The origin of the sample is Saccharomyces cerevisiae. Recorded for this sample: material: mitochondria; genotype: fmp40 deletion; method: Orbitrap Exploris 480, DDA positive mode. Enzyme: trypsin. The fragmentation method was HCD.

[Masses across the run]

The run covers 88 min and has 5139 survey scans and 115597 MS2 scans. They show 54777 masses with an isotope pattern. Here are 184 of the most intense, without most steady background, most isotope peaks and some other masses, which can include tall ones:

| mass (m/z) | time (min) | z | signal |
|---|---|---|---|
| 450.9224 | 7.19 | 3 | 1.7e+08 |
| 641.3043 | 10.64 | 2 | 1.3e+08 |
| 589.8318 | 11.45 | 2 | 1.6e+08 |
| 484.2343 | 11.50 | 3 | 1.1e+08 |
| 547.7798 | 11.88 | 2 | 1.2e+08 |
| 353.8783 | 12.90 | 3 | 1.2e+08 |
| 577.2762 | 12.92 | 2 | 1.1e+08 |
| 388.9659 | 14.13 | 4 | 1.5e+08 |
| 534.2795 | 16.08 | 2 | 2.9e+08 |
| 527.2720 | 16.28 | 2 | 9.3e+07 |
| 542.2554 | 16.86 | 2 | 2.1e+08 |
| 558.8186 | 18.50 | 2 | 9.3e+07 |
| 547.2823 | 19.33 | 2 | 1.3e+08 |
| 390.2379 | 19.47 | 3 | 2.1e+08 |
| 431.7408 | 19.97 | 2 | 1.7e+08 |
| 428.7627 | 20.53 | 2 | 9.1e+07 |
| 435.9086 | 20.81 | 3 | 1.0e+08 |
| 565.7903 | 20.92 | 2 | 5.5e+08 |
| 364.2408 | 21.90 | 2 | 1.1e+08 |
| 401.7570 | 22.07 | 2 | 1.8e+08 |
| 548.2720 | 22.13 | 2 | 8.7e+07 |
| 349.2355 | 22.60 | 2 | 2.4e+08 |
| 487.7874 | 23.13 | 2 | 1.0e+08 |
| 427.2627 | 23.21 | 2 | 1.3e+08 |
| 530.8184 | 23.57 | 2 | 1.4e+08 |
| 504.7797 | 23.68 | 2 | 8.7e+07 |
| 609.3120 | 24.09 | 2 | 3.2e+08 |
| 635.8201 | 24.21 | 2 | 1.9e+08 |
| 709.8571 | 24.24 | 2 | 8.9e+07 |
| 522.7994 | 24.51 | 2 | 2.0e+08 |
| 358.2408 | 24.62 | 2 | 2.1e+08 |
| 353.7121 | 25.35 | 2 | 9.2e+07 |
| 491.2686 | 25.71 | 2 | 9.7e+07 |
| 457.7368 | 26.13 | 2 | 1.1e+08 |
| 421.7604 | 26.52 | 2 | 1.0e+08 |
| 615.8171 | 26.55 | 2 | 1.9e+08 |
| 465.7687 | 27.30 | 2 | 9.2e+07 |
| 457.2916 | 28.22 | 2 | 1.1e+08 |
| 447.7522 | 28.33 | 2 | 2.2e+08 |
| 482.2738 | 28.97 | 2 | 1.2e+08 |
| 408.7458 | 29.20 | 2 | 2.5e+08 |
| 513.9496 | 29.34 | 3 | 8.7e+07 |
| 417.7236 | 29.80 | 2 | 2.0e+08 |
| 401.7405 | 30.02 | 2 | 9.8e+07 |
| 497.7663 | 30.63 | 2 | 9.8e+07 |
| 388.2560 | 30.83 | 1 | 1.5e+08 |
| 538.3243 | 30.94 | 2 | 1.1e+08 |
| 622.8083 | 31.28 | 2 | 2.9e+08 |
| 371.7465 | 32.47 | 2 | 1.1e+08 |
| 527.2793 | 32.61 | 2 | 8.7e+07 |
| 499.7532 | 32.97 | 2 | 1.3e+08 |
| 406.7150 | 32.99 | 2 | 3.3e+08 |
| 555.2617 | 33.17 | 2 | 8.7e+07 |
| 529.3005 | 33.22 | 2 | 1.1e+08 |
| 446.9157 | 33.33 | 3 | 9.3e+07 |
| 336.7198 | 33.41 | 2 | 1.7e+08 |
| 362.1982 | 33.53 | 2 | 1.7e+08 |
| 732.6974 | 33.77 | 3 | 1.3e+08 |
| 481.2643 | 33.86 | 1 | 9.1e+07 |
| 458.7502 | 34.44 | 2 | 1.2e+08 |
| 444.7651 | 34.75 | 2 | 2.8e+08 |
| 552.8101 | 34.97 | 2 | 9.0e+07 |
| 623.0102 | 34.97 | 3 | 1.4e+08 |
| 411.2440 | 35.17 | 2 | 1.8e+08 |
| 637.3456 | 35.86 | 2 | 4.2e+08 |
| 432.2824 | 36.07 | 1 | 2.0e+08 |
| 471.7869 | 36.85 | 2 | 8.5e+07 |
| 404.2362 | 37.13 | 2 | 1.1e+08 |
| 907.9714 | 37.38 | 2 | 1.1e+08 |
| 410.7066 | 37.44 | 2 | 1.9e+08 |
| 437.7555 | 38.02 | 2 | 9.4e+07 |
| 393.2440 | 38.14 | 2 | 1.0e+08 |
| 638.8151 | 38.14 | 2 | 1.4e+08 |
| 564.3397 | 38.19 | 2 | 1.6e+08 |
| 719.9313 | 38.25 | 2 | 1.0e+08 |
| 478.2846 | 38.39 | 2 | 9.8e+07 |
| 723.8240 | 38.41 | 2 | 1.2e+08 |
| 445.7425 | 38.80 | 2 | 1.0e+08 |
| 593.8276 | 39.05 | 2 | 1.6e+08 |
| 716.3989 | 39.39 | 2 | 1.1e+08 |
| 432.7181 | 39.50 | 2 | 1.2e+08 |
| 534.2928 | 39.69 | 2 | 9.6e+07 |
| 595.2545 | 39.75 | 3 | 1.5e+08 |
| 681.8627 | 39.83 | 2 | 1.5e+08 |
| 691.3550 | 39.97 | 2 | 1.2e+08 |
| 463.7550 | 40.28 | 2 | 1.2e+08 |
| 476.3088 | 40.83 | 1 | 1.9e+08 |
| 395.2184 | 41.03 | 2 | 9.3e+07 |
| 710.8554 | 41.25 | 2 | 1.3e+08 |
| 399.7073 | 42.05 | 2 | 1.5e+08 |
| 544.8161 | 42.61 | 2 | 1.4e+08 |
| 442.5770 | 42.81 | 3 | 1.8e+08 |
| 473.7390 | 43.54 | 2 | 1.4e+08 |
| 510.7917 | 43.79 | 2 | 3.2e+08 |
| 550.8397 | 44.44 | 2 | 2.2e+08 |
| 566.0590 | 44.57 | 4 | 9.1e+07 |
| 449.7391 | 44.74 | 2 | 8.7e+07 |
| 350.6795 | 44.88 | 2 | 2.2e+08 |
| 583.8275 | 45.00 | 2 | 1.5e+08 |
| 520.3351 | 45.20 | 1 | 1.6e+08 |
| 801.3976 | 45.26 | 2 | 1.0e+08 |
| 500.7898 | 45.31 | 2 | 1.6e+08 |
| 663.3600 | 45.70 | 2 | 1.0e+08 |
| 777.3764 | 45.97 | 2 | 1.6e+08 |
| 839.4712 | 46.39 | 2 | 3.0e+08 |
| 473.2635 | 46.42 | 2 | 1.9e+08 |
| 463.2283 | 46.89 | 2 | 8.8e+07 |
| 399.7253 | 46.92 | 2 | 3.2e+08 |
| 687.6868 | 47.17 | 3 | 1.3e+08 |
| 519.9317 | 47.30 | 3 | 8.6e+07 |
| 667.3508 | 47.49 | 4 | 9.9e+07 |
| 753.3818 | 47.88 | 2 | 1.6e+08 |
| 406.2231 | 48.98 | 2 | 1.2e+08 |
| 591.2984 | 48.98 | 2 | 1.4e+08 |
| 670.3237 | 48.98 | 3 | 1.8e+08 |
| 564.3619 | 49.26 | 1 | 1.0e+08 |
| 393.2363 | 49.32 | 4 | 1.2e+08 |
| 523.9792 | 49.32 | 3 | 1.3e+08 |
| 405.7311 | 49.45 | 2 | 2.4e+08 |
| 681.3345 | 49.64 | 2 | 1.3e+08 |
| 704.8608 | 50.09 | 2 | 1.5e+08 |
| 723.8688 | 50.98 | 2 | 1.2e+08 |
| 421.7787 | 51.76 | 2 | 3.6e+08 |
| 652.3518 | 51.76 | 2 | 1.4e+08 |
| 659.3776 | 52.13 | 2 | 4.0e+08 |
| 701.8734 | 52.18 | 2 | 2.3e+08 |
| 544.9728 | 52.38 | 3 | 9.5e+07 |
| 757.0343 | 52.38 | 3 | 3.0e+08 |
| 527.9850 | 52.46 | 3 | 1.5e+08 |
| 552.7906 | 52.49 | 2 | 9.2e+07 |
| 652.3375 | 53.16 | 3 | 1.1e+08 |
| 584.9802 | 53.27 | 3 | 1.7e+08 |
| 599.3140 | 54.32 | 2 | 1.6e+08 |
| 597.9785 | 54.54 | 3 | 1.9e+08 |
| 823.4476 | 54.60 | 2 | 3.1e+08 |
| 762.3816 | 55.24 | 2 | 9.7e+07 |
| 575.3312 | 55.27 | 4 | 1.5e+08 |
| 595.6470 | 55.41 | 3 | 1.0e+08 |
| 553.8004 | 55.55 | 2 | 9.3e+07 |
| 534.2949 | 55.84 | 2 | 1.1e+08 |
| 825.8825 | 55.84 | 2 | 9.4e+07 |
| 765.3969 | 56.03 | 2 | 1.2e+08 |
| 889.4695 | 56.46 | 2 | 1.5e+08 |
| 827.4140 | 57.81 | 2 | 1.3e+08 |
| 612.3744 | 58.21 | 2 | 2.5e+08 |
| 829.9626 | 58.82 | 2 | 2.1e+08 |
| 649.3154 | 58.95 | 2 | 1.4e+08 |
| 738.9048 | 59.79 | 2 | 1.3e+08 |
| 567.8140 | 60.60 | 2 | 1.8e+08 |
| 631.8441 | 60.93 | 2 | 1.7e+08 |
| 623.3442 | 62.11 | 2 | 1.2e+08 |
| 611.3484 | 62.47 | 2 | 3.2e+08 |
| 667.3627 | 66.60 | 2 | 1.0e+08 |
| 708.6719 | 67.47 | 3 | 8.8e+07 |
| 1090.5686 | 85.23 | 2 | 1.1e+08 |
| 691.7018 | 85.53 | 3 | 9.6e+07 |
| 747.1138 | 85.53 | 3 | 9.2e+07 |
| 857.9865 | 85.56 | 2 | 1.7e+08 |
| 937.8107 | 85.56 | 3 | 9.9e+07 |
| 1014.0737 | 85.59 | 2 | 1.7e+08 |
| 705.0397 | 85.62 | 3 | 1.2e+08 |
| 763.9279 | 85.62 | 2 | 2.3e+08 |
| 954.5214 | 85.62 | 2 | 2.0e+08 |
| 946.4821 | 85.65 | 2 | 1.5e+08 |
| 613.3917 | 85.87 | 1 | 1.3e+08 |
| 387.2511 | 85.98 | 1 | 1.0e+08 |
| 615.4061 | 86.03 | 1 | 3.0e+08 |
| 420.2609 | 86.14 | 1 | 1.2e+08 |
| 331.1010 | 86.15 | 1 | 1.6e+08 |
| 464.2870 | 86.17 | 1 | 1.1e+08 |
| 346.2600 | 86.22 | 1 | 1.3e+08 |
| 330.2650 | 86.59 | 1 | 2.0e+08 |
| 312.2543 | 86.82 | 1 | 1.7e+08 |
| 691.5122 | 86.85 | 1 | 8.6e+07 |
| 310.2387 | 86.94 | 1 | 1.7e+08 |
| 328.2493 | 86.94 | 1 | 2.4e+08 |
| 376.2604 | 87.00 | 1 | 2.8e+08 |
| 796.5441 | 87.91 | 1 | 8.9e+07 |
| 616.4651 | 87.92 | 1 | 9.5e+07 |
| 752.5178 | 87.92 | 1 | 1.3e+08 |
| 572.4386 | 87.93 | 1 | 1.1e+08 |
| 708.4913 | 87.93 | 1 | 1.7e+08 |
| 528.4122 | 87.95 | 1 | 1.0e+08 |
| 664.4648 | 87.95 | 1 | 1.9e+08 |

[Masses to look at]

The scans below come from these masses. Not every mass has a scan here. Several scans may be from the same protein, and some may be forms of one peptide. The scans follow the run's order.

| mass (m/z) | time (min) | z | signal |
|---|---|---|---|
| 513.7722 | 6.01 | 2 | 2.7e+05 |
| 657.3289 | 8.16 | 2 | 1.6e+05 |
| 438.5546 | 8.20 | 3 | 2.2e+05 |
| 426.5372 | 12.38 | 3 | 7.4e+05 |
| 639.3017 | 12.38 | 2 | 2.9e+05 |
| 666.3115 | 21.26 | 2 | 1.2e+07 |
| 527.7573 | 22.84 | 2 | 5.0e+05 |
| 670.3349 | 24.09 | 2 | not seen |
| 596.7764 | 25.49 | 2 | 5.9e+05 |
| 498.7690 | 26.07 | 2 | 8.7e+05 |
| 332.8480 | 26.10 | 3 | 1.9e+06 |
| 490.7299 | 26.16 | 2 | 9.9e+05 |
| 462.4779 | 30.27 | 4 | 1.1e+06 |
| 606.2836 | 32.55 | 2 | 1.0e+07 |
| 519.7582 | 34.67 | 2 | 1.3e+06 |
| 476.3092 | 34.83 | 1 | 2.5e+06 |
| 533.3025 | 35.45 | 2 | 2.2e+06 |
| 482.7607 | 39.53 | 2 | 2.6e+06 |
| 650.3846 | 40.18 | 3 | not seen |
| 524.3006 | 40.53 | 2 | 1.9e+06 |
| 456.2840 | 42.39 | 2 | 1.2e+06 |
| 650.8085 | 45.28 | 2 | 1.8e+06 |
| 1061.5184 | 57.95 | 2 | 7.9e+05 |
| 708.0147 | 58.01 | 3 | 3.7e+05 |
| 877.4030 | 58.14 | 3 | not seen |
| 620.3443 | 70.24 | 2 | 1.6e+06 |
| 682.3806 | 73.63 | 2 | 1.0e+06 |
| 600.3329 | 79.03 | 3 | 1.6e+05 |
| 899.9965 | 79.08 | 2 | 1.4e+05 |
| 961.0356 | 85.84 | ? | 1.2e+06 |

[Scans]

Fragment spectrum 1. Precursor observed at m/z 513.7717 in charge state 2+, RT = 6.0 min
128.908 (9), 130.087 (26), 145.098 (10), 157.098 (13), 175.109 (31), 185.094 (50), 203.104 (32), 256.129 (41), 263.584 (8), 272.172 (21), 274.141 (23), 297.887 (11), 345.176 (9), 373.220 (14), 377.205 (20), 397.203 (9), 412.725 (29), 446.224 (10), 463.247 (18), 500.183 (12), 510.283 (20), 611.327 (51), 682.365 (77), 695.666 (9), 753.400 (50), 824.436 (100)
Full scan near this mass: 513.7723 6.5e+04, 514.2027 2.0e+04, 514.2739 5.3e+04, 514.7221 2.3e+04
Identified fragments: 272.17 is y2 | 373.22 is y3 | 510.28 is y4 | 611.33 is y5 | 682.37 is y6 | 753.40 is y7 | 377.21 is y7++ | 824.44 is y8 | 412.73 is y8++ | 463.25 is y9++ | 203.10 is b2 | 274.14 is b3 | 345.18 is b4 | 185.09 is b2-H2O | 256.13 is b3-H2O | 175.11 is a2
Top hit: TTAAATHTPR
Confidence in the match: 99%

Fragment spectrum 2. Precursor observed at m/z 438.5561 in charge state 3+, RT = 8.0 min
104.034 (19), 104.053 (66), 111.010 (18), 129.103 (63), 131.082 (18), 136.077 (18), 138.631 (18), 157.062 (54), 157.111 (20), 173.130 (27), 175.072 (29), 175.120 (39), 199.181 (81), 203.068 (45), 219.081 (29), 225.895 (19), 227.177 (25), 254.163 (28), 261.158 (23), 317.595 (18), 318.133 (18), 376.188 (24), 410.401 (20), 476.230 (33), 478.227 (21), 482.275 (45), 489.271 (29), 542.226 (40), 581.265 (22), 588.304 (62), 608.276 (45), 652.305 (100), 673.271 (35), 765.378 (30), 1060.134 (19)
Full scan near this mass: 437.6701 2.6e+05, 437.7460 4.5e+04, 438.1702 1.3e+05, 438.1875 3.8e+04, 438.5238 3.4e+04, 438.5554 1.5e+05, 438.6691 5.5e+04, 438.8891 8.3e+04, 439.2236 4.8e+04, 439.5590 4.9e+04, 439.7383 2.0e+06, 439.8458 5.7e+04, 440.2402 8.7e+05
Identified fragments: 261.16 is y2 | 131.08 is y2++ | 376.19 is y3 | 489.27 is y4 | 254.16 is b2 | 482.28 is b4 | 129.10 is y1-H2O | 175.12 is b3-H2O++
Top hit: RPLDNNDLDNK
Confidence in the match: 99%

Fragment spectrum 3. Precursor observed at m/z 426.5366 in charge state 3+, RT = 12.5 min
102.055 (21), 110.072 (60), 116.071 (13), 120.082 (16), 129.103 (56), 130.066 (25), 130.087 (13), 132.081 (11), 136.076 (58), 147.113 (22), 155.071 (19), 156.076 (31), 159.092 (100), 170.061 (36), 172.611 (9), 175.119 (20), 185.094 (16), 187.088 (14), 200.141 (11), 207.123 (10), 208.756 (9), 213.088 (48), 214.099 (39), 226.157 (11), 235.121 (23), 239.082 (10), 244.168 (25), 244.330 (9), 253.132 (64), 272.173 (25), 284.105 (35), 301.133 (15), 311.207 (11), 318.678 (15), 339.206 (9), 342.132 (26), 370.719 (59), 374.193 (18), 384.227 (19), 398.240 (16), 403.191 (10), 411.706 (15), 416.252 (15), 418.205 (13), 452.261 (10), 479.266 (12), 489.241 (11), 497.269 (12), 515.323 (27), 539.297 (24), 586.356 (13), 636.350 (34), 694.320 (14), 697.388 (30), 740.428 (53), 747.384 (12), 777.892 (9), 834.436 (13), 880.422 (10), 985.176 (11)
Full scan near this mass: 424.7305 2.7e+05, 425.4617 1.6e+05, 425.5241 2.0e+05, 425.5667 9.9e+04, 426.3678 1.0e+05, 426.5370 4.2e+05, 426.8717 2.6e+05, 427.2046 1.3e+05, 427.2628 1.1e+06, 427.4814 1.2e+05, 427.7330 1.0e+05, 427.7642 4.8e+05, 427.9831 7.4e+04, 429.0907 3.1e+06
Identified fragments: 156.08 is y1 | 253.13 is y2 | 452.26 is y4 | 539.30 is y5 | 636.35 is y6 | 318.68 is y6++ | 880.42 is y8 | 489.24 is y9++ | 301.13 is b2 | 235.12 is y2-H2O | 747.38 is y7-H2O | 374.19 is y7-H2O++ | 284.11 is b2-NH3 | 342.13 is internal PDE | 384.23 is internal PSAK | 102.06 is imm. E | 110.07 is imm. H | 159.09 is imm. W
Top hit: WNPDEPSAKPH
Confidence in the match: 99%

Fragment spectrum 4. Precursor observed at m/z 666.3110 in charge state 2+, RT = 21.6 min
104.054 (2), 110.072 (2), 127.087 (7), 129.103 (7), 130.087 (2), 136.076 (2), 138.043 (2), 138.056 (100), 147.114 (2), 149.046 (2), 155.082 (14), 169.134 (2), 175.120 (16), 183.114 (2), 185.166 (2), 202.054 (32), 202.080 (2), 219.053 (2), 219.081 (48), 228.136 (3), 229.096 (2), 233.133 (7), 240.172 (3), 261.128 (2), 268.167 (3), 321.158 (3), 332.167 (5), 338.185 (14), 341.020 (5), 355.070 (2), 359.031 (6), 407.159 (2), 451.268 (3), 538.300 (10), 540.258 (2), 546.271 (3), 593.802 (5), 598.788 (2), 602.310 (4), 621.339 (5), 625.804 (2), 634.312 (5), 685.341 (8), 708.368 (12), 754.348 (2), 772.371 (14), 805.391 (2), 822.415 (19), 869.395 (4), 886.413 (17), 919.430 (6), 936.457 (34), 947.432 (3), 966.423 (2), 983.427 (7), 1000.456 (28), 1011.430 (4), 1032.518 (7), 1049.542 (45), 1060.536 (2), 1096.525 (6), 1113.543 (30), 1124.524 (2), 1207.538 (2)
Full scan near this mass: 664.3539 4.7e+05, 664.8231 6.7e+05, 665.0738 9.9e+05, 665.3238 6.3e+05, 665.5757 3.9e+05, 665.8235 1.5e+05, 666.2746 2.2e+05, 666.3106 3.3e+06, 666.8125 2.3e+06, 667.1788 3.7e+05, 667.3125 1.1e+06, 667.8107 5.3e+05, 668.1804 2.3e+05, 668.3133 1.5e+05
Identified fragments: 175.12 is y1 | 338.19 is y2 | 451.27 is y3 | 538.30 is y4 | 685.34 is y5 | 772.37 is y6 | 886.41 is y7 | 1000.46 is y8 | 1113.54 is y9 | 219.08 is b2 | 332.17 is b3 | 321.16 is y2-NH3 | 621.34 is y5-CH4SO | 708.37 is y6-CH4SO | 822.42 is y7-CH4SO | 869.40 is y7-NH3 | 936.46 is y8-CH4SO | 983.43 is y8-NH3 | 1049.54 is y9-CH4SO | 1096.53 is y9-NH3 | 155.08 is b2-CH4SO | 268.17 is b3-CH4SO | 634.31 is precursor-CH4SO++ | 104.05 is imm. M | 136.08 is imm. Y
Top hit: AM(+15.99)LNNSM(+15.99)SLYR
Confidence in the match: 99%

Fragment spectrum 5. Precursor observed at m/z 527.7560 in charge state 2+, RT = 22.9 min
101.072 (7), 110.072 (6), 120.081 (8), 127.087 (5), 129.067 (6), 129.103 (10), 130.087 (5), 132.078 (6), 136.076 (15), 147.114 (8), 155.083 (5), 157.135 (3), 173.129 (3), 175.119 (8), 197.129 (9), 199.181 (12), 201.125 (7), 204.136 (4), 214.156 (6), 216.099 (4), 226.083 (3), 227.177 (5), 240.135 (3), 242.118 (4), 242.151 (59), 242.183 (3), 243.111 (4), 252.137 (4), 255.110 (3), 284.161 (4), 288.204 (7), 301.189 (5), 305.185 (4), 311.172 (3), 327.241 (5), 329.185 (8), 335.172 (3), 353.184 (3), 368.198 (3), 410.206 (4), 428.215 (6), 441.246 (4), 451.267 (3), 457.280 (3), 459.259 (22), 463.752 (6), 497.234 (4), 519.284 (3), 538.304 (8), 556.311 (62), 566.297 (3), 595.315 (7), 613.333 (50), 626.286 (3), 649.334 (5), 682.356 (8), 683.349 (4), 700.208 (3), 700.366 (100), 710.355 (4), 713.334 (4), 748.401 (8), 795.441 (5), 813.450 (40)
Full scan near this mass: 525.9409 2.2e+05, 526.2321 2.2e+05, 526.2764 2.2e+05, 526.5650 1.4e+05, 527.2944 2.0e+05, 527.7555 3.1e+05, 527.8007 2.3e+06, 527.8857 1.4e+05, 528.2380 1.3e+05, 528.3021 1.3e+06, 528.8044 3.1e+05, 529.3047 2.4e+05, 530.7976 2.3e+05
Identified fragments: 175.12 is y1 | 451.27 is y3 | 566.30 is y4 | 713.33 is y5 | 243.11 is b2 | 649.33 is y5-CH4SO | 748.40 is y6-CH4SO | 226.08 is b2-NH3 | 101.07 is imm. Q | 136.08 is imm. Y
Top hit: NQVM(+15.99)DLYR
Confidence in the match: 90%
Further peaks fit a co-eluting peptide: GAILSGPPGTGK, 2+, precursor 527.80. Ions: 129.07 is b2 | 147.11 is y1 | 204.14 is y2 | 242.15 is b3 | 305.19 is y3 | 459.26 is y5 | 556.31 is y6 | 613.33 is y7 | 700.37 is y8 | 813.45 is y9

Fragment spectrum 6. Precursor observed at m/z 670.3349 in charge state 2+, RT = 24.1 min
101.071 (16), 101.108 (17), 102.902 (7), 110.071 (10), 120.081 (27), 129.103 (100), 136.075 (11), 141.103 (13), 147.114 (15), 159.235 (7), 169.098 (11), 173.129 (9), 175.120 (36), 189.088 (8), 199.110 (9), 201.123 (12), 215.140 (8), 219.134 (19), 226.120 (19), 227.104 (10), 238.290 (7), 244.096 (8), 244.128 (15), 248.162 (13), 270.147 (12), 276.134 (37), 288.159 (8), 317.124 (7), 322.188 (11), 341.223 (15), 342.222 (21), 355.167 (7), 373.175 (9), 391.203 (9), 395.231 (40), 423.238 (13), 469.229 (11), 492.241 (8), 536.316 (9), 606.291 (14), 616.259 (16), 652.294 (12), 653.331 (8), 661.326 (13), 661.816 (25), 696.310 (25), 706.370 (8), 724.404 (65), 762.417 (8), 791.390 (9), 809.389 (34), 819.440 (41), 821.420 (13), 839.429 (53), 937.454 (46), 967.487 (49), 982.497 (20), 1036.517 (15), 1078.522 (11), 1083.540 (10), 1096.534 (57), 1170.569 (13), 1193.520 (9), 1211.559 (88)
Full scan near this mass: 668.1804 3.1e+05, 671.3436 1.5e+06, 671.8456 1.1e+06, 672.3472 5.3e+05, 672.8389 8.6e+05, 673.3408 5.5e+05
Identified fragments: 175.12 is y1 | 322.19 is y2 | 423.24 is y3 | 536.32 is y4 | 724.40 is y6 | 839.43 is y7 | 967.49 is y8 | 1096.53 is y9 | 1211.56 is y10 | 606.29 is y10++ | 244.13 is b2 | 373.18 is b3 | 616.26 is b5 | 821.42 is y7-H2O | 1078.52 is y9-H2O | 226.12 is b2-H2O | 227.10 is b2-NH3 | 355.17 is b3-H2O | 101.11 is a1 | 661.33 is precursor-H2O++ | 661.82 is precursor-NH3++ | 189.09 is internal ST | 215.14 is internal TL | 244.10 is internal QD | 101.07 is imm. Q | 120.08 is imm. F
Top hit: KDEQDSTLTFR
Confidence in the match: 99%

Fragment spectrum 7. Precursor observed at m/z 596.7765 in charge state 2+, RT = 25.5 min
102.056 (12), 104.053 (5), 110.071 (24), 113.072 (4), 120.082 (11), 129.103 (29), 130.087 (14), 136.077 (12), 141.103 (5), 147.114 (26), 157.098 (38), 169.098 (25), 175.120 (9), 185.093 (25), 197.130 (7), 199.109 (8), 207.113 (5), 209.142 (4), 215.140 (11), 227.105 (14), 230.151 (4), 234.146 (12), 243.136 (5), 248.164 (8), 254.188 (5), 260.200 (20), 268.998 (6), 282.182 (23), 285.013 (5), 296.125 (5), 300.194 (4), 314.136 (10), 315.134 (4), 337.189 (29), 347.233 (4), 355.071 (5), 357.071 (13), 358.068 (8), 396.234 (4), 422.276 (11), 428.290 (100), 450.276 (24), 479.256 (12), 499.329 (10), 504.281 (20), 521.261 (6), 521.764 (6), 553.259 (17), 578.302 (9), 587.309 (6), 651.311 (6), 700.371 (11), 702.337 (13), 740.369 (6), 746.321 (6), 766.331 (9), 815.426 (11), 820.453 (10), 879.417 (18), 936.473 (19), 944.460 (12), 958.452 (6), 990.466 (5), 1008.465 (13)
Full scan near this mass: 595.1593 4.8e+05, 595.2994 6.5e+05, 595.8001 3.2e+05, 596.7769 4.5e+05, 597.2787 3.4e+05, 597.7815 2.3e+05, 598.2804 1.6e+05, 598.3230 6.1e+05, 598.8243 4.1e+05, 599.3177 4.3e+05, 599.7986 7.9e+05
Identified fragments: 147.11 is y1 | 260.20 is y2 | 651.31 is y5 | 766.33 is y6 | 879.42 is y7 | 1008.47 is y8 | 553.26 is y9++ | 185.09 is b2 | 314.14 is b3 | 129.10 is y1-H2O | 130.09 is y1-NH3 | 587.31 is y5-CH4SO | 702.34 is y6-CH4SO | 944.46 is y8-CH4SO | 990.47 is y8-H2O | 521.26 is y9-CH4SO++ | 296.13 is b3-H2O | 157.10 is a2 | 102.06 is imm. E | 104.05 is imm. M | 521.76 is y9-CH4SO++ isotope
Top hit: SPELDM(+15.99)DELK
Confidence in the match: 99%

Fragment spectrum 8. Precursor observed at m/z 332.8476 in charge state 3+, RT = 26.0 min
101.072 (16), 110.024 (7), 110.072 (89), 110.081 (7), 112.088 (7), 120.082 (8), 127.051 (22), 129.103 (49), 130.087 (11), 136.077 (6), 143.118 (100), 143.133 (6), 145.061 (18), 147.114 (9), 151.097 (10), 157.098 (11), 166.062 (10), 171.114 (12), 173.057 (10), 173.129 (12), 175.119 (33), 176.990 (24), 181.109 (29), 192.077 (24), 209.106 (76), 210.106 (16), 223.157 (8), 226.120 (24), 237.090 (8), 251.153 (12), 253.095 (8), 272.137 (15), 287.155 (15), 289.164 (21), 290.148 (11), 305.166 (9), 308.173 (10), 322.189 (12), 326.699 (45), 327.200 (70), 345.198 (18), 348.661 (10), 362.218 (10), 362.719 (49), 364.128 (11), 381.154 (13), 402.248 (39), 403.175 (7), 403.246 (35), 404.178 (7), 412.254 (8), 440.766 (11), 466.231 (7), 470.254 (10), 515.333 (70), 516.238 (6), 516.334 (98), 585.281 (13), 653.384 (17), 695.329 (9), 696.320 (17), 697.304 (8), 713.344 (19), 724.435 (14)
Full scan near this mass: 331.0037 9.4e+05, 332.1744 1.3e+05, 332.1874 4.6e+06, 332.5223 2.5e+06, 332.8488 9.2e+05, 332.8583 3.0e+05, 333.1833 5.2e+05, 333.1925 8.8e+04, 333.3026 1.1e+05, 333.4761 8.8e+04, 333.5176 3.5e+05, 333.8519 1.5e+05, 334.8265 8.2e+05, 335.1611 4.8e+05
Identified fragments: 147.11 is y1 | 470.25 is y3 | 585.28 is y4 | 713.34 is y5 | 171.11 is b2 | 412.25 is b4 | 129.10 is y1-H2O | 130.09 is y1-NH3 | 695.33 is y5-H2O | 696.32 is y5-NH3 | 348.66 is y5-NH3++ | 143.12 is a2 | 381.15 is internal QDH | 101.07 is imm. Q | 110.07 is imm. H
Top hit: IGLQDHWK
Confidence in the match: 98%

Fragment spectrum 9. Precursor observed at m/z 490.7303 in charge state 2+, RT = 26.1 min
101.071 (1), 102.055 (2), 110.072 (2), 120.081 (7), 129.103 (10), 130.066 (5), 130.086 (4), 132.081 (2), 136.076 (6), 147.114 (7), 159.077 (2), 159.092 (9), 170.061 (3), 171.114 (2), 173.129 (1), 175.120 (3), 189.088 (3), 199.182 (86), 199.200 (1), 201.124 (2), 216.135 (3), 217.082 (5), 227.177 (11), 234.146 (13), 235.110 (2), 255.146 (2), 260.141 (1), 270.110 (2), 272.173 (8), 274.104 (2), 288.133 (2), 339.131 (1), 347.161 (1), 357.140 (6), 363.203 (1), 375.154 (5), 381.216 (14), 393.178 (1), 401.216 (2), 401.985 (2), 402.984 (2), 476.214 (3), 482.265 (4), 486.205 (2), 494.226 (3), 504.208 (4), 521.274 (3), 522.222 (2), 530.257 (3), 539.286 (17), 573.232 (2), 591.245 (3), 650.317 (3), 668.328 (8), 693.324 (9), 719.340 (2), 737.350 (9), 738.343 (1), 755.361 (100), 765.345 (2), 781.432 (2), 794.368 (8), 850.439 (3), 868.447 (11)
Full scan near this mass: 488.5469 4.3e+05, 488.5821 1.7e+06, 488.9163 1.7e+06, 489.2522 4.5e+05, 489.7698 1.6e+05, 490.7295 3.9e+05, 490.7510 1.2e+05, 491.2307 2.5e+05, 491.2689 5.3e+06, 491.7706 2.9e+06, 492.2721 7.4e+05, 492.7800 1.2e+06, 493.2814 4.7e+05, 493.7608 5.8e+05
Identified fragments: 175.12 is y1 | 272.17 is y2 | 401.22 is y3 | 530.26 is y4 | 693.32 is y5 | 347.16 is y5++ | 794.37 is y6 | 288.13 is b2 | 255.15 is y2-NH3 | 260.14 is a2 | 102.06 is imm. E | 136.08 is imm. Y | 159.09 is imm. W
Top hit: WTYEEPR
Confidence in the match: 90%
Further peaks fit a co-eluting peptide: LISEGTFSK, 2+, precursor 491.27. Ions: 147.11 is y1 | 227.18 is b2 | 234.15 is y2 | 381.22 is y3 | 482.27 is y4 | 539.29 is y5 | 668.33 is y6 | 755.36 is y7 | 868.45 is y8

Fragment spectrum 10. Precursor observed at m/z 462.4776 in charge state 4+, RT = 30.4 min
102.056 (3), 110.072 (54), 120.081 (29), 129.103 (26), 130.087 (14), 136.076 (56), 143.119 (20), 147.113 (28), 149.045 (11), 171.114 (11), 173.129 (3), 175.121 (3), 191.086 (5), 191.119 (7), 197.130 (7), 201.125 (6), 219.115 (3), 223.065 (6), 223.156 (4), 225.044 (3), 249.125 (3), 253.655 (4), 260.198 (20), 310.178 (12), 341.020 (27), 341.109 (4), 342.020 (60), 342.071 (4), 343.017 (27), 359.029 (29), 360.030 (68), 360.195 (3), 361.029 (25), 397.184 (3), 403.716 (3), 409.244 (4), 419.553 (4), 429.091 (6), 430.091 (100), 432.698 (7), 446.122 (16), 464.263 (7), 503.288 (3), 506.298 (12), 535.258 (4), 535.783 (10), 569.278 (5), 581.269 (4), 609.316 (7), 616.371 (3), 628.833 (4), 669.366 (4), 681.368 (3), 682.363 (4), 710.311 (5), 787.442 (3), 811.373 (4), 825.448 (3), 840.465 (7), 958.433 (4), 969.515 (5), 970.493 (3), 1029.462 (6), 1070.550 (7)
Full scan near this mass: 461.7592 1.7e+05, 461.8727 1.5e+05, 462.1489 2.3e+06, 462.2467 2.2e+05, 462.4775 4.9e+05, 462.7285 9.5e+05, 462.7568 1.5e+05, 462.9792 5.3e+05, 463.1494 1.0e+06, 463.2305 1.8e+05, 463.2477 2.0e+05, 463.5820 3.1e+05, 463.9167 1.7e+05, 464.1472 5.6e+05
Identified fragments: 147.11 is y1 | 310.18 is y2 | 409.24 is y3 | 506.30 is y4 | 253.66 is y4++ | 669.37 is y5 | 403.72 is y6++ | 628.83 is y10++ | 419.55 is y10+++ | 129.10 is y1-H2O | 130.09 is y1-NH3 | 191.09 is a2 | 360.20 is internal YPV | 102.06 is imm. E | 110.07 is imm. H | 136.08 is imm. Y
Top hit: M(+15.99)AGSDIHEALHYPVYK
Confidence in the match: 90%
Further peaks fit a co-eluting peptide: VAFTESHLQDIK, 3+, precursor 463.25. Ions: 171.11 is b2 | 260.20 is y2 | 503.29 is y4 | 616.37 is y5 | 840.47 is y7 | 1070.55 is y9

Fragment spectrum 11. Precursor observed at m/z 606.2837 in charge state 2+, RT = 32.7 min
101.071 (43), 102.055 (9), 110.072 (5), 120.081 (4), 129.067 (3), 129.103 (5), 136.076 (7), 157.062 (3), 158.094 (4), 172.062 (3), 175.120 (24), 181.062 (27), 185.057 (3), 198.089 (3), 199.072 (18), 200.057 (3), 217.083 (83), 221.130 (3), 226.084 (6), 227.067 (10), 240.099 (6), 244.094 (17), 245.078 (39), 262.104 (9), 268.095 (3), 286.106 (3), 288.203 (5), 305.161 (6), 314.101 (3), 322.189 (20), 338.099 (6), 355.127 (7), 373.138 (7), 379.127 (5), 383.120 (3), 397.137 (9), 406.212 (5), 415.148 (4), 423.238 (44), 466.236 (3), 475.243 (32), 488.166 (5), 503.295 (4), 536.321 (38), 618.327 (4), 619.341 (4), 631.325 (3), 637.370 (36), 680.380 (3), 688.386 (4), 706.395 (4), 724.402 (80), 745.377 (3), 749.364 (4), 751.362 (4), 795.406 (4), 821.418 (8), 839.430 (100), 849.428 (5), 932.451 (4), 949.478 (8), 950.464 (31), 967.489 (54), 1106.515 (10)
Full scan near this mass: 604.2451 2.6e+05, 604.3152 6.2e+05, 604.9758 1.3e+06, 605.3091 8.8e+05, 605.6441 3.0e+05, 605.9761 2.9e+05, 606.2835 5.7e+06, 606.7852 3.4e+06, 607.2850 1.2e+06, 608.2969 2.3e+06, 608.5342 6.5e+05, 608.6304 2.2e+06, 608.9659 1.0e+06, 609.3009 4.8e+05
Relative to scan 6, the neutral mass is about 128.10 Da lighter. Recurring here: that scan's y1, y2, y3, y4, y6, y7 and y8. Moved by the same mass: that scan's b3 to 245.08 (b2 here), b5 to 488.17 (b4 here).
Identified fragments: 175.12 is y1 | 322.19 is y2 | 423.24 is y3 | 536.32 is y4 | 637.37 is y5 | 724.40 is y6 | 839.43 is y7 | 967.49 is y8 | 245.08 is b2 | 373.14 is b3 | 488.17 is b4 | 158.09 is y1-NH3 | 305.16 is y2-NH3 | 406.21 is y3-NH3 | 706.40 is y6-H2O | 821.42 is y7-H2O | 949.48 is y8-H2O | 950.46 is y8-NH3 | 475.24 is y8-H2O++ | 227.07 is b2-H2O | 355.13 is b3-H2O | 217.08 is a2 | 244.09 is internal QD | 101.07 is imm. Q | 102.06 is imm. E | 120.08 is imm. F
Top hit: DEQDSTLTFR
Confidence in the match: 99%

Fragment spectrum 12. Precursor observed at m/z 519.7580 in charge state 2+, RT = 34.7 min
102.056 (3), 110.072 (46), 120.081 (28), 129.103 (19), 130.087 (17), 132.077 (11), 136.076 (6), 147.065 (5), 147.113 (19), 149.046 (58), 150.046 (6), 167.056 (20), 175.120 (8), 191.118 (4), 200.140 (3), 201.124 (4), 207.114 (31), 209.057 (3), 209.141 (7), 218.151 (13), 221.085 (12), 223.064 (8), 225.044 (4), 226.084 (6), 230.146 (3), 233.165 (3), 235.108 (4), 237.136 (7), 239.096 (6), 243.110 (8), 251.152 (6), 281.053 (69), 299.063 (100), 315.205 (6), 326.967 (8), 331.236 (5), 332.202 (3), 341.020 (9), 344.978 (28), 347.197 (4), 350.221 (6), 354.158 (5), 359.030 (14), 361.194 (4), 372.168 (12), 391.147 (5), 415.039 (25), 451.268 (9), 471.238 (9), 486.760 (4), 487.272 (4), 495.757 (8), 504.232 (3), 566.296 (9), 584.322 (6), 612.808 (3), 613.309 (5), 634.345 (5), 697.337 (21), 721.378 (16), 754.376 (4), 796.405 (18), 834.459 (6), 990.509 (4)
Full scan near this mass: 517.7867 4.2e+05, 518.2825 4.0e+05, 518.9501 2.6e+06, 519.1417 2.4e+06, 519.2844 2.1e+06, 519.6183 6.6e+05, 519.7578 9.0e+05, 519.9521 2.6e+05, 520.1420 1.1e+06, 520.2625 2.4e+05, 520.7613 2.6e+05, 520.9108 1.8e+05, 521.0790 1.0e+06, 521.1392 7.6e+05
Compared with scan 5, the neutral mass is about 16.00 Da lighter. The peaks in common include scan 5's b2, y1, y3 and y4. Shifted by that mass: scan 5's y5 to 697.34.
Identified fragments: 175.12 is y1 | 451.27 is y3 | 566.30 is y4 | 697.34 is y5 | 796.41 is y6 | 243.11 is b2 | 226.08 is b2-NH3 | 136.08 is imm. Y
Top hit: NQVMDLYR
Confidence in the match: 90%
Further peaks fit a co-eluting peptide: SFHVLHLSSTDIAK, 3+, precursor 518.95. Ions: 147.11 is y1 | 218.15 is y2 | 235.11 is b2 | 331.24 is y3 | 372.17 is b3 | 471.24 is b4 | 584.32 is b5 | 634.35 is y6 | 721.38 is b6 | 834.46 is y8

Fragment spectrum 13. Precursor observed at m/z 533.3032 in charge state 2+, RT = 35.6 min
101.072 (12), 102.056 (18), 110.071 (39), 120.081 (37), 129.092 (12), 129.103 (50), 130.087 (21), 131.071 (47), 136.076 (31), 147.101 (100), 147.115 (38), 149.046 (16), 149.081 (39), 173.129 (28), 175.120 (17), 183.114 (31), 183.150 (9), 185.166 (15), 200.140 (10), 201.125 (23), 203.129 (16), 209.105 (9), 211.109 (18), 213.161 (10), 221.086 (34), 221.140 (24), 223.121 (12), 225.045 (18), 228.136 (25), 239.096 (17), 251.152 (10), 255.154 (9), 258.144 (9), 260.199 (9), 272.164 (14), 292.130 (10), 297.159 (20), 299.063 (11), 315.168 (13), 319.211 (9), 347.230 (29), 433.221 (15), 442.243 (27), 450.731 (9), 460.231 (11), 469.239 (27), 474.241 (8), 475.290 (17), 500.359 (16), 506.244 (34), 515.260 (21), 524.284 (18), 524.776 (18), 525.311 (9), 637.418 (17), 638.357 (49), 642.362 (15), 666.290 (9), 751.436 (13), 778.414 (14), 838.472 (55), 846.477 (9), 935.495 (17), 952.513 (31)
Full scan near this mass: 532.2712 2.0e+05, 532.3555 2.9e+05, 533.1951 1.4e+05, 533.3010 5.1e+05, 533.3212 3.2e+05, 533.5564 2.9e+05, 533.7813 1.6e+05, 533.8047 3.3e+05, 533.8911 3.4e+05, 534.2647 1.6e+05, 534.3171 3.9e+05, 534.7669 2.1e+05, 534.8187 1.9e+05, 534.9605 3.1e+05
Identified fragments: 147.12 is y1 | 260.20 is y2 | 347.23 is y3 | 475.29 is y4 | 638.36 is y5 | 751.44 is y6 | 838.47 is y7 | 952.51 is y8 | 228.14 is b2 | 315.17 is b3 | 129.10 is y1-H2O | 130.09 is y1-NH3 | 935.50 is y8-NH3 | 211.11 is b2-NH3 | 297.16 is b3-H2O | 200.14 is a2 | 101.07 is imm. Q | 136.08 is imm. Y
Top hit: INSLYQSLK
Confidence in the match: 99%

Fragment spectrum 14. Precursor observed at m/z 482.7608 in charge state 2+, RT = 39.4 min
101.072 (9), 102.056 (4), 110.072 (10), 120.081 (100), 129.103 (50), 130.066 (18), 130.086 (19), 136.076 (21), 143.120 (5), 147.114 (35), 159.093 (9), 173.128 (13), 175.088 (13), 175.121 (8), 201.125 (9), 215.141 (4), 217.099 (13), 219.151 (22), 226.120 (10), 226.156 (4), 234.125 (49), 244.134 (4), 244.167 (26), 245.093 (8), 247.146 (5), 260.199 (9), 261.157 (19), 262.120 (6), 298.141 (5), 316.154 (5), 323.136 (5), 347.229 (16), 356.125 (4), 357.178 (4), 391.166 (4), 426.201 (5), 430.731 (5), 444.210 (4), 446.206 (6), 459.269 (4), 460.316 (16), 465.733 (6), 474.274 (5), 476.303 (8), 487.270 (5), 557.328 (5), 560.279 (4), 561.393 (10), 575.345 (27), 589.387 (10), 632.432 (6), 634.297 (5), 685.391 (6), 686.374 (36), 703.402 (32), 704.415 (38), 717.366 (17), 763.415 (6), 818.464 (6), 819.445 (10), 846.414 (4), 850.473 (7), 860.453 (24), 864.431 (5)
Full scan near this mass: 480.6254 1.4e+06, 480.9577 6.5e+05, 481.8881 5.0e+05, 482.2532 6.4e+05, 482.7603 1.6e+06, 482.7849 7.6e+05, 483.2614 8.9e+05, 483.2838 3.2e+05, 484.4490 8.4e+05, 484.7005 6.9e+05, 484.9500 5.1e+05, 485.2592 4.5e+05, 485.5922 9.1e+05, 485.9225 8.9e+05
Identified fragments: 147.11 is y1 | 260.20 is y2 | 347.23 is y3 | 460.32 is y4 | 575.35 is y5 | 703.40 is y6 | 850.47 is y7 | 262.12 is b2 | 129.10 is y1-H2O | 130.09 is y1-NH3 | 557.33 is y5-H2O | 685.39 is y6-H2O | 686.37 is y6-NH3 | 245.09 is b2-NH3 | 234.13 is a2 | 173.13 is internal LS-CO | 201.13 is internal LS | 298.14 is internal DLS-H2O | 316.15 is internal DLS | 357.18 is internal QDL | 391.17 is internal FQD | 444.21 is internal QDLS | 101.07 is imm. Q | 120.08 is imm. F
Top hit: NFQDLSLK
Confidence in the match: 99%

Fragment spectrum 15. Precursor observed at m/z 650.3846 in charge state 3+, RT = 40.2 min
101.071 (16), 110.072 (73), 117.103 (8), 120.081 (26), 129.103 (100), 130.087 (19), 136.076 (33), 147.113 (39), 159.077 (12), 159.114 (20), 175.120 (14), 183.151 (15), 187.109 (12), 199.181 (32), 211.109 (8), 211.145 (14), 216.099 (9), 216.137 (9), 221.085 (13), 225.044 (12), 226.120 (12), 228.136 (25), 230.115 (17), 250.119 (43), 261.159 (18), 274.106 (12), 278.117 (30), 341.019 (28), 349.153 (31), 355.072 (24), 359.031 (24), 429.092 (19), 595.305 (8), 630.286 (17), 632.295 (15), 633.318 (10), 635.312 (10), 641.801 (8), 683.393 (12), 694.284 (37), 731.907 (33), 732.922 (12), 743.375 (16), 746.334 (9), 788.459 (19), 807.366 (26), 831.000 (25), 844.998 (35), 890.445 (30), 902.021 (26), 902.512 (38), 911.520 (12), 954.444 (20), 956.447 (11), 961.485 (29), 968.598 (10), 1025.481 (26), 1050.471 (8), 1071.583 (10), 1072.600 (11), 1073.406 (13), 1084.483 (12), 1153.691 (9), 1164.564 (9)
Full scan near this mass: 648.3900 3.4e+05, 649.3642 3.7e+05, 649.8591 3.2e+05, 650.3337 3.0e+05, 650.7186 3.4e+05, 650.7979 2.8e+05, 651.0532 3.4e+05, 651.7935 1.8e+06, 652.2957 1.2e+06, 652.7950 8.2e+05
Identified fragments: 147.11 is y1 | 261.16 is y2 | 968.60 is y8 | 1153.69 is y10 | 216.10 is b2 | 683.39 is b6 | 731.91 is b13++ | 788.46 is b14++ | 845.00 is b15++ | 902.02 is b16++ | 129.10 is y1-H2O | 130.09 is y1-NH3
Top hit: NTTRPIINAPIRDIINK
Confidence in the match: 99%

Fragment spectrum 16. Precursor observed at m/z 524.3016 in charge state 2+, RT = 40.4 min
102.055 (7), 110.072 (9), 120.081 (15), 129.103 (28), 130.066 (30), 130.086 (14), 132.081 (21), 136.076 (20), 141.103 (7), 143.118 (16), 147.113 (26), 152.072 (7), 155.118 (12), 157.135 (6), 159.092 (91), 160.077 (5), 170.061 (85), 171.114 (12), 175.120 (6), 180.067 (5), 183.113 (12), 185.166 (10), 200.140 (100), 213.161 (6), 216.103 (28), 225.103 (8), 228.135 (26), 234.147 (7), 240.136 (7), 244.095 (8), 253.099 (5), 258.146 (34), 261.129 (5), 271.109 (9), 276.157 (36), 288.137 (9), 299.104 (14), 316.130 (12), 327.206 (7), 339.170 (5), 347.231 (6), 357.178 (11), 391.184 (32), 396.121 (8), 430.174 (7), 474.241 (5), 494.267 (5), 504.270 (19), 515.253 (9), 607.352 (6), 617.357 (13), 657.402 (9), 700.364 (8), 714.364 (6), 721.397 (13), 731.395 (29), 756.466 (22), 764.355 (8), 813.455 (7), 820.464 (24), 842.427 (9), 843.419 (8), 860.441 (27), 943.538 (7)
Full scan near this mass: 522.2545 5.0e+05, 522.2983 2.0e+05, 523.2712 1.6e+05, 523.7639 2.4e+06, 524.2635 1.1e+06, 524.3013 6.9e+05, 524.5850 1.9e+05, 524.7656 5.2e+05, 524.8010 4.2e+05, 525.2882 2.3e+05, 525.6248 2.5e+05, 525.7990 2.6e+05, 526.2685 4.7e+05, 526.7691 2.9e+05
Identified fragments: 147.11 is y1 | 234.15 is y2 | 347.23 is y3 | 494.27 is y4 | 607.35 is y5 | 721.40 is y6 | 820.46 is y7 | 228.14 is b2 | 327.21 is b3 | 129.10 is y1-H2O | 130.09 is y1-NH3 | 657.40 is y6-CH4SO | 756.47 is y7-CH4SO | 200.14 is a2 | 474.24 is internal VNLM(+15.99)
Top hit: NIVNLM(+15.99)ISK
Confidence in the match: 99%
Further peaks fit a co-eluting peptide: WENLIDEK, 2+, precursor 523.76. Ions: 276.16 is y2 | 316.13 is b2 | 391.18 is y3 | 430.17 is b3 | 504.27 is y4 | 617.36 is y5 | 731.40 is y6 | 860.44 is y7

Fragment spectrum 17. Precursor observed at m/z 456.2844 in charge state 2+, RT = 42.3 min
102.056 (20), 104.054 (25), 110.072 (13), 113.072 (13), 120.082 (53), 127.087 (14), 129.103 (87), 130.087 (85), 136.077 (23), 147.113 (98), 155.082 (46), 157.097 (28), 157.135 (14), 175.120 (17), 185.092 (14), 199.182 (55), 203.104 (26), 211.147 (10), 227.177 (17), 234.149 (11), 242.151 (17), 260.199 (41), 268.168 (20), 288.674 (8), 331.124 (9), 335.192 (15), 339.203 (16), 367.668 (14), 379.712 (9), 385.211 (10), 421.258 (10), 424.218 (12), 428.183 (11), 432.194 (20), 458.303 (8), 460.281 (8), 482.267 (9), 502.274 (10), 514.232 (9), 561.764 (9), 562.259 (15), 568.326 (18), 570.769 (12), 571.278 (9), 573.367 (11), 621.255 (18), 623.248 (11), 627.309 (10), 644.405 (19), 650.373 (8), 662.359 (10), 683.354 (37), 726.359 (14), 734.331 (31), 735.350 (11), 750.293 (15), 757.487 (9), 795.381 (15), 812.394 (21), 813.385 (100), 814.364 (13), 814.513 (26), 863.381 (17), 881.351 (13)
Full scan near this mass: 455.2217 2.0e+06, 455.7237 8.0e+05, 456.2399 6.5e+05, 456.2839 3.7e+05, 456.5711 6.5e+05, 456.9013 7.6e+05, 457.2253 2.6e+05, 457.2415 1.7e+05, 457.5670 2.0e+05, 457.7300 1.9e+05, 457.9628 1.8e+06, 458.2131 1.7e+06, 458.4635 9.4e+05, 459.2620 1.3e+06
Identified fragments: 147.11 is y1 | 260.20 is y2 | 460.28 is y4 | 573.37 is y5 | 644.41 is y6 | 757.49 is y7 | 814.51 is y8 | 155.08 is b2 | 268.17 is b3 | 339.20 is b4 | 129.10 is y1-H2O | 130.09 is y1-NH3 | 127.09 is a2 | 242.15 is internal GLA | 385.21 is internal AIAE | 102.06 is imm. E
Top hit: PGLAIAEIK
Confidence in the match: 99%

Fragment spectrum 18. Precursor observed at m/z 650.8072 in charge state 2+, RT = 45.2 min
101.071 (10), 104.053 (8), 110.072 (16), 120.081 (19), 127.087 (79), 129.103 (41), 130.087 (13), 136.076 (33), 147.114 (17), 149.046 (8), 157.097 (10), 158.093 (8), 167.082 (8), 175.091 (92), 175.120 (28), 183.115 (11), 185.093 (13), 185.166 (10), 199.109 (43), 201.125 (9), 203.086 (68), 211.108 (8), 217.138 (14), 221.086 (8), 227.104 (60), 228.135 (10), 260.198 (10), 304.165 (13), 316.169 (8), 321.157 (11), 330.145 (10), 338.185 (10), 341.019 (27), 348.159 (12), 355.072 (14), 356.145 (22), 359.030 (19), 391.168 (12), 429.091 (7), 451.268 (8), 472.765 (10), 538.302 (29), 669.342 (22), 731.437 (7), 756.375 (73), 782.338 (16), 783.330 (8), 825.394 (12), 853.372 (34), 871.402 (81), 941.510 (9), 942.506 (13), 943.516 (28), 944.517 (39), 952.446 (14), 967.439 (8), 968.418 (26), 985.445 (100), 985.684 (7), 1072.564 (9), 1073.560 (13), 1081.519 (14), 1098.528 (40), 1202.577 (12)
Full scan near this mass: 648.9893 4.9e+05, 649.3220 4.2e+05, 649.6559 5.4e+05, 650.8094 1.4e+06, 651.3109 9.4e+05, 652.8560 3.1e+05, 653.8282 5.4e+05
Against scan 4, this peptide measures about 31.01 Da lighter. Shared peaks include scan 4's y1, y2, y3 and y4.
Identified fragments: 175.12 is y1 | 338.19 is y2 | 451.27 is y3 | 538.30 is y4 | 669.34 is y5 | 756.38 is y6 | 871.40 is y7 | 985.45 is y8 | 1098.53 is y9 | 203.09 is b2 | 316.17 is b3 | 158.09 is y1-NH3 | 321.16 is y2-NH3 | 967.44 is y8-H2O | 968.42 is y8-NH3 | 175.09 is a2 | 183.12 is internal SL-H2O | 201.13 is internal SL | 228.14 is internal LN | 104.05 is imm. M | 136.08 is imm. Y
Top hit: AMLNN(+0.98)SMSLYR
Confidence in the match: 99%

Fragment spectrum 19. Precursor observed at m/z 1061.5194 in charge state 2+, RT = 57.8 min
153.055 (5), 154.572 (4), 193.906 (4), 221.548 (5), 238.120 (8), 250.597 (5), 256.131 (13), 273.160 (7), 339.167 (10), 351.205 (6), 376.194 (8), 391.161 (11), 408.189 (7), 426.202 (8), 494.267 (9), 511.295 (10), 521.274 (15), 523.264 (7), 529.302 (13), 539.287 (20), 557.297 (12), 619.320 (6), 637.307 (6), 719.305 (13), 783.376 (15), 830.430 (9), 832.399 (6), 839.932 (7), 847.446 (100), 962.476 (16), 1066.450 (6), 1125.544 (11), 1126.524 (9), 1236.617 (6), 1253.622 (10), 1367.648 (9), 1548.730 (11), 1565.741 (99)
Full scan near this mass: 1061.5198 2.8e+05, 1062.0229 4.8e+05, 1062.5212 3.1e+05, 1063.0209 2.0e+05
Identified fragments: 376.19 is y3 | 523.26 is y4 | 637.31 is y5 | 847.45 is y7 | 962.48 is y8 | 1125.54 is y9 | 1367.65 is y11 | 1565.74 is y13 | 783.38 is y13++ | 557.30 is b6 | 830.43 is y7-NH3 | 1548.73 is y13-NH3 | 426.20 is b5-H2O | 539.29 is b6-H2O | 529.30 is a6 | 238.12 is internal TGP-H2O | 256.13 is internal TGP | 719.31 is internal PTNQYD
Top hit: STGPTLPTNQYDPLNFSNR
Confidence in the match: 90%

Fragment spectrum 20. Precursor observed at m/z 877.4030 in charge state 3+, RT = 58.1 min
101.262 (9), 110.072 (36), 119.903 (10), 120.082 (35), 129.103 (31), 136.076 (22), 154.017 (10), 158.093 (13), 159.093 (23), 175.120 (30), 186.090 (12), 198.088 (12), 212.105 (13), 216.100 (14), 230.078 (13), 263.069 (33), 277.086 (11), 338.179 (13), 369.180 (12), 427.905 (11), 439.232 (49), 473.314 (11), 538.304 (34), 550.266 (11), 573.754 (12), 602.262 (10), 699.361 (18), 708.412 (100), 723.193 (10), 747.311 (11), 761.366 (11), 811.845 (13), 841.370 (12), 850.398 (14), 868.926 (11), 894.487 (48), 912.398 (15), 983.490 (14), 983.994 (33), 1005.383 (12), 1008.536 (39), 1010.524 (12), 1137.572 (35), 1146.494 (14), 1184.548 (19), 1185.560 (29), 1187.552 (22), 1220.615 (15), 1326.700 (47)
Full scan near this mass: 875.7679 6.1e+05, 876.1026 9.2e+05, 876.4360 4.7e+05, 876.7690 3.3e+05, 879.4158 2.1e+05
Identified fragments: 175.12 is y1 | 338.18 is y2 | 439.23 is y3 | 538.30 is y4 | 708.41 is y6 | 894.49 is y7 | 1008.54 is y8 | 1137.57 is y9 | 1184.55 is y21++ | 263.07 is b2 | 747.31 is b14++ | 811.85 is b15++ | 158.09 is y1-NH3 | 198.09 is internal SAG-H2O | 216.10 is internal SAG | 110.07 is imm. H | 120.08 is imm. F | 136.08 is imm. Y | 159.09 is imm. W
Top hit: M(+15.99)DMVAVHEFSAGAMENWGLVTYR
Confidence in the match: 65%
Next best: MDMVAVHEFSAGAM(+15.99)ENWGLVTYR 10%; MDM(+15.99)VAVHEFSAGAMENWGLVTYR 10%
These differ only in where the modification sits.

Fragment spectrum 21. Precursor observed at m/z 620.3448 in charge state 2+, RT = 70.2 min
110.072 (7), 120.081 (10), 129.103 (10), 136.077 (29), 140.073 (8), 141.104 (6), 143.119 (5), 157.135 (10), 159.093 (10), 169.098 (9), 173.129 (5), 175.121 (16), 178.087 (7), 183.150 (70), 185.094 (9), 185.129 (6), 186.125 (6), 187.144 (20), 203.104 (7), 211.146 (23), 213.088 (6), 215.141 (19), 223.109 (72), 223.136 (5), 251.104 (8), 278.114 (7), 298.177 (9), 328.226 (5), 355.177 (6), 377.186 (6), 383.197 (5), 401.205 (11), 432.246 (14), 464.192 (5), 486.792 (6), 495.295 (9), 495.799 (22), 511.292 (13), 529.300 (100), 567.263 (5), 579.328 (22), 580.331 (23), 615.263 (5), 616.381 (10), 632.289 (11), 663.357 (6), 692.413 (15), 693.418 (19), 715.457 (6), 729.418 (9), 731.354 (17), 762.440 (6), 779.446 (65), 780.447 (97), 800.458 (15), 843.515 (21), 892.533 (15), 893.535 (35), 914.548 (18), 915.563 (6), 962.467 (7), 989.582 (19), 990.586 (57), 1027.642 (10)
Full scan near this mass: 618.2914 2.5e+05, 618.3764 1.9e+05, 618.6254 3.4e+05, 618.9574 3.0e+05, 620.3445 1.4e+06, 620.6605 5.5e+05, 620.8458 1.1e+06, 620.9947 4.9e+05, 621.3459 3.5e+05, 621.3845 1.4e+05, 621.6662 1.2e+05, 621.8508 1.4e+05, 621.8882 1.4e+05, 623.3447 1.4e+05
Identified fragments: 175.12 is y1 | 579.33 is y5 | 692.41 is y6 | 779.45 is y7 | 892.53 is y8 | 989.58 is y9 | 495.30 is y9++ | 251.10 is b2 | 223.11 is a2 | 298.18 is internal PLS | 120.08 is imm. F | 136.08 is imm. Y
Top hit: SYPLSLGSFIR
Confidence in the match: 99%

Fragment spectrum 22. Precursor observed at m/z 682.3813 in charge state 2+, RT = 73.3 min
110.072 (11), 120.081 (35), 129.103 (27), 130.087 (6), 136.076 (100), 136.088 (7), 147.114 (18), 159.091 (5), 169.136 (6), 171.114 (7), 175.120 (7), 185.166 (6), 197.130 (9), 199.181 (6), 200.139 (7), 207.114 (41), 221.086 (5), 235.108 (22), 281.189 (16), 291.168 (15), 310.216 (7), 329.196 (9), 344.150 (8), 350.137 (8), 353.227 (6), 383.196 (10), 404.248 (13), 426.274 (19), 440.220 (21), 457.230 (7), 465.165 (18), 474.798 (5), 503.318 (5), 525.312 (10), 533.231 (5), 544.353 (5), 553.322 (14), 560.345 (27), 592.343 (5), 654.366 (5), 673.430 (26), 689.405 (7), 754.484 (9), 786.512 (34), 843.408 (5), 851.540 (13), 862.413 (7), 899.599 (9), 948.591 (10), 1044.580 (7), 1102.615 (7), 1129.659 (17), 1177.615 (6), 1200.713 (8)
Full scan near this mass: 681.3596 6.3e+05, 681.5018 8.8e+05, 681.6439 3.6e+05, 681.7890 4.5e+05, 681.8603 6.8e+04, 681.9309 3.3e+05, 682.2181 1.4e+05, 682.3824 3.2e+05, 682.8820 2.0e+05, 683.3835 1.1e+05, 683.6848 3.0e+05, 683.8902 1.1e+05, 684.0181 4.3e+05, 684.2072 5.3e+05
Identified fragments: 147.11 is y1 | 291.17 is y3 | 404.25 is y4 | 503.32 is y5 | 560.35 is y6 | 673.43 is y7 | 786.51 is y8 | 899.60 is y9 | 1129.66 is y11 | 235.11 is b2 | 350.14 is b3 | 465.17 is b4 | 129.10 is y1-H2O | 130.09 is y1-NH3 | 592.34 is y12-NH3++ | 207.11 is a2 | 171.11 is internal IG | 344.15 is internal DDI | 457.23 is internal DDIL | 136.08 is imm. Y
Top hit: YADDILIGVLGSK
Confidence in the match: 99%

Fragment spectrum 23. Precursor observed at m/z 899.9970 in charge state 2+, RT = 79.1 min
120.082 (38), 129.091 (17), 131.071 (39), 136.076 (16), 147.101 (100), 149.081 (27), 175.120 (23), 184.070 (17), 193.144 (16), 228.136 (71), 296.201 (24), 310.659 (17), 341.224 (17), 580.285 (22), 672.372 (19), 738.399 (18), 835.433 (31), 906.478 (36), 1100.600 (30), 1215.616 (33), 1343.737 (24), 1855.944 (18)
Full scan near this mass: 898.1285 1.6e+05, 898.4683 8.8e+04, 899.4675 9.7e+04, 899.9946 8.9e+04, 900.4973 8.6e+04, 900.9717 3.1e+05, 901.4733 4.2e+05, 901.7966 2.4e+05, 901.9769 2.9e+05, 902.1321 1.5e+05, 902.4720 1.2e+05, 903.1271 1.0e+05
Identified fragments: 580.29 is y5 | 835.43 is y8 | 906.48 is y9 | 1343.74 is y13 | 672.37 is y13++ | 228.14 is b2 | 341.22 is b3
Top hit: LNLDPNLLAGVVSQAM(+15.99)K
Confidence in the match: 90%

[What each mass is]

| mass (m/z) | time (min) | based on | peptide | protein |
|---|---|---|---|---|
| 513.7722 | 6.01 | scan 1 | TTAAATHTPR | SDH2 |
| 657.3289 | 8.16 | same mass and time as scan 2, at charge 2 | RPLDNNDLDNK | RPM2 |
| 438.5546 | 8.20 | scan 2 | RPLDNNDLDNK | RPM2 |
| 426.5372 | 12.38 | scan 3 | WNPDEPSAKPH | SDH2 |
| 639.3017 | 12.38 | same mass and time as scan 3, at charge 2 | WNPDEPSAKPH | SDH2 |
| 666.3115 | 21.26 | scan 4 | AM(+15.99)LNNSM(+15.99)SLYR | SDH2 |
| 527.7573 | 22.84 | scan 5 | NQVM(+15.99)DLYR | YSC83 |
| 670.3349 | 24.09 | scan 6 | KDEQDSTLTFR | SDH2 |
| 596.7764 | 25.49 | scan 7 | SPELDM(+15.99)DELK | RPM2 |
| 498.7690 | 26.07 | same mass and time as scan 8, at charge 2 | IGLQDHWK | YSC83 |
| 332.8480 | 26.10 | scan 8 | IGLQDHWK | YSC83 |
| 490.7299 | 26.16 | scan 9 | WTYEEPR | AI1 |
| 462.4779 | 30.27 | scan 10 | M(+15.99)AGSDIHEALHYPVYK | YSC83 |
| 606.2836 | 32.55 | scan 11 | DEQDSTLTFR | SDH2 |
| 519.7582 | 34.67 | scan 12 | NQVMDLYR | YSC83 |
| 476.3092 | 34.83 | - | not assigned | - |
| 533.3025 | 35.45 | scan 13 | INSLYQSLK | RPM2 |
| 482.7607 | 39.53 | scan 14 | NFQDLSLK | RPM2 |
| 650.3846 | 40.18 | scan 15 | NTTRPIINAPIRDIINK | AI1 |
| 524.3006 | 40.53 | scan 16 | NIVNLM(+15.99)ISK | RPM2 |
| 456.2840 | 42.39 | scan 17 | PGLAIAEIK | SDH2 |
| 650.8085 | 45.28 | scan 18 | AMLNN(+0.98)SMSLYR | SDH2 |
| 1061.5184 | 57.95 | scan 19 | STGPTLPTNQYDPLNFSNR | RPM2 |
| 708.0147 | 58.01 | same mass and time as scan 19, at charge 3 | STGPTLPTNQYDPLNFSNR | RPM2 |
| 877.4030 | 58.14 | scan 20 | M(+15.99)DMVAVHEFSAGAMENWGLVTYR (site uncertain) | AAP1 |
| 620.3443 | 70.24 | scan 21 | SYPLSLGSFIR | RPM2 |
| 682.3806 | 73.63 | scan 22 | YADDILIGVLGSK | AI1 |
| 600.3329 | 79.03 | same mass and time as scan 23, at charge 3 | LNLDPNLLAGVVSQAM(+15.99)K | RPM2 |
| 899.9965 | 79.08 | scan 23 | LNLDPNLLAGVVSQAM(+15.99)K | RPM2 |
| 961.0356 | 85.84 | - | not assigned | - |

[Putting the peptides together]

- Scans 1, 3, 4, 6, 11, 17 and 18: 6 peptides of Succinate dehydrogenase [ubiquinone] iron-sulfur subunit, mitochondrial (SDH2, P21801). These scans cover residues 23-32, 41-51, 74-84, 225-235 and 252-260 of its 266 residues.
- Scans 2, 7, 13, 14, 16, 19, 21 and 23: 8 peptides of Ribonuclease P protein component, mitochondrial (RPM2, Q02773). These scans cover residues 123-149, 206-214, 235-245, 717-733, 759-769, 823-831 and 1106-1115 of its 1202 residues.
- Scans 5, 8, 10 and 12: 3 peptides of UPF0744 protein YSC83 (YSC83, P32792). These scans cover residues 70-77, 124-131 and 290-305 of its 385 residues.
- Scans 9, 15 and 22: 3 peptides of Putative COX1/OXI3 intron 1 protein (AI1, P03875). These scans cover residues 522-534, 601-617 and 641-647 of its 834 residues.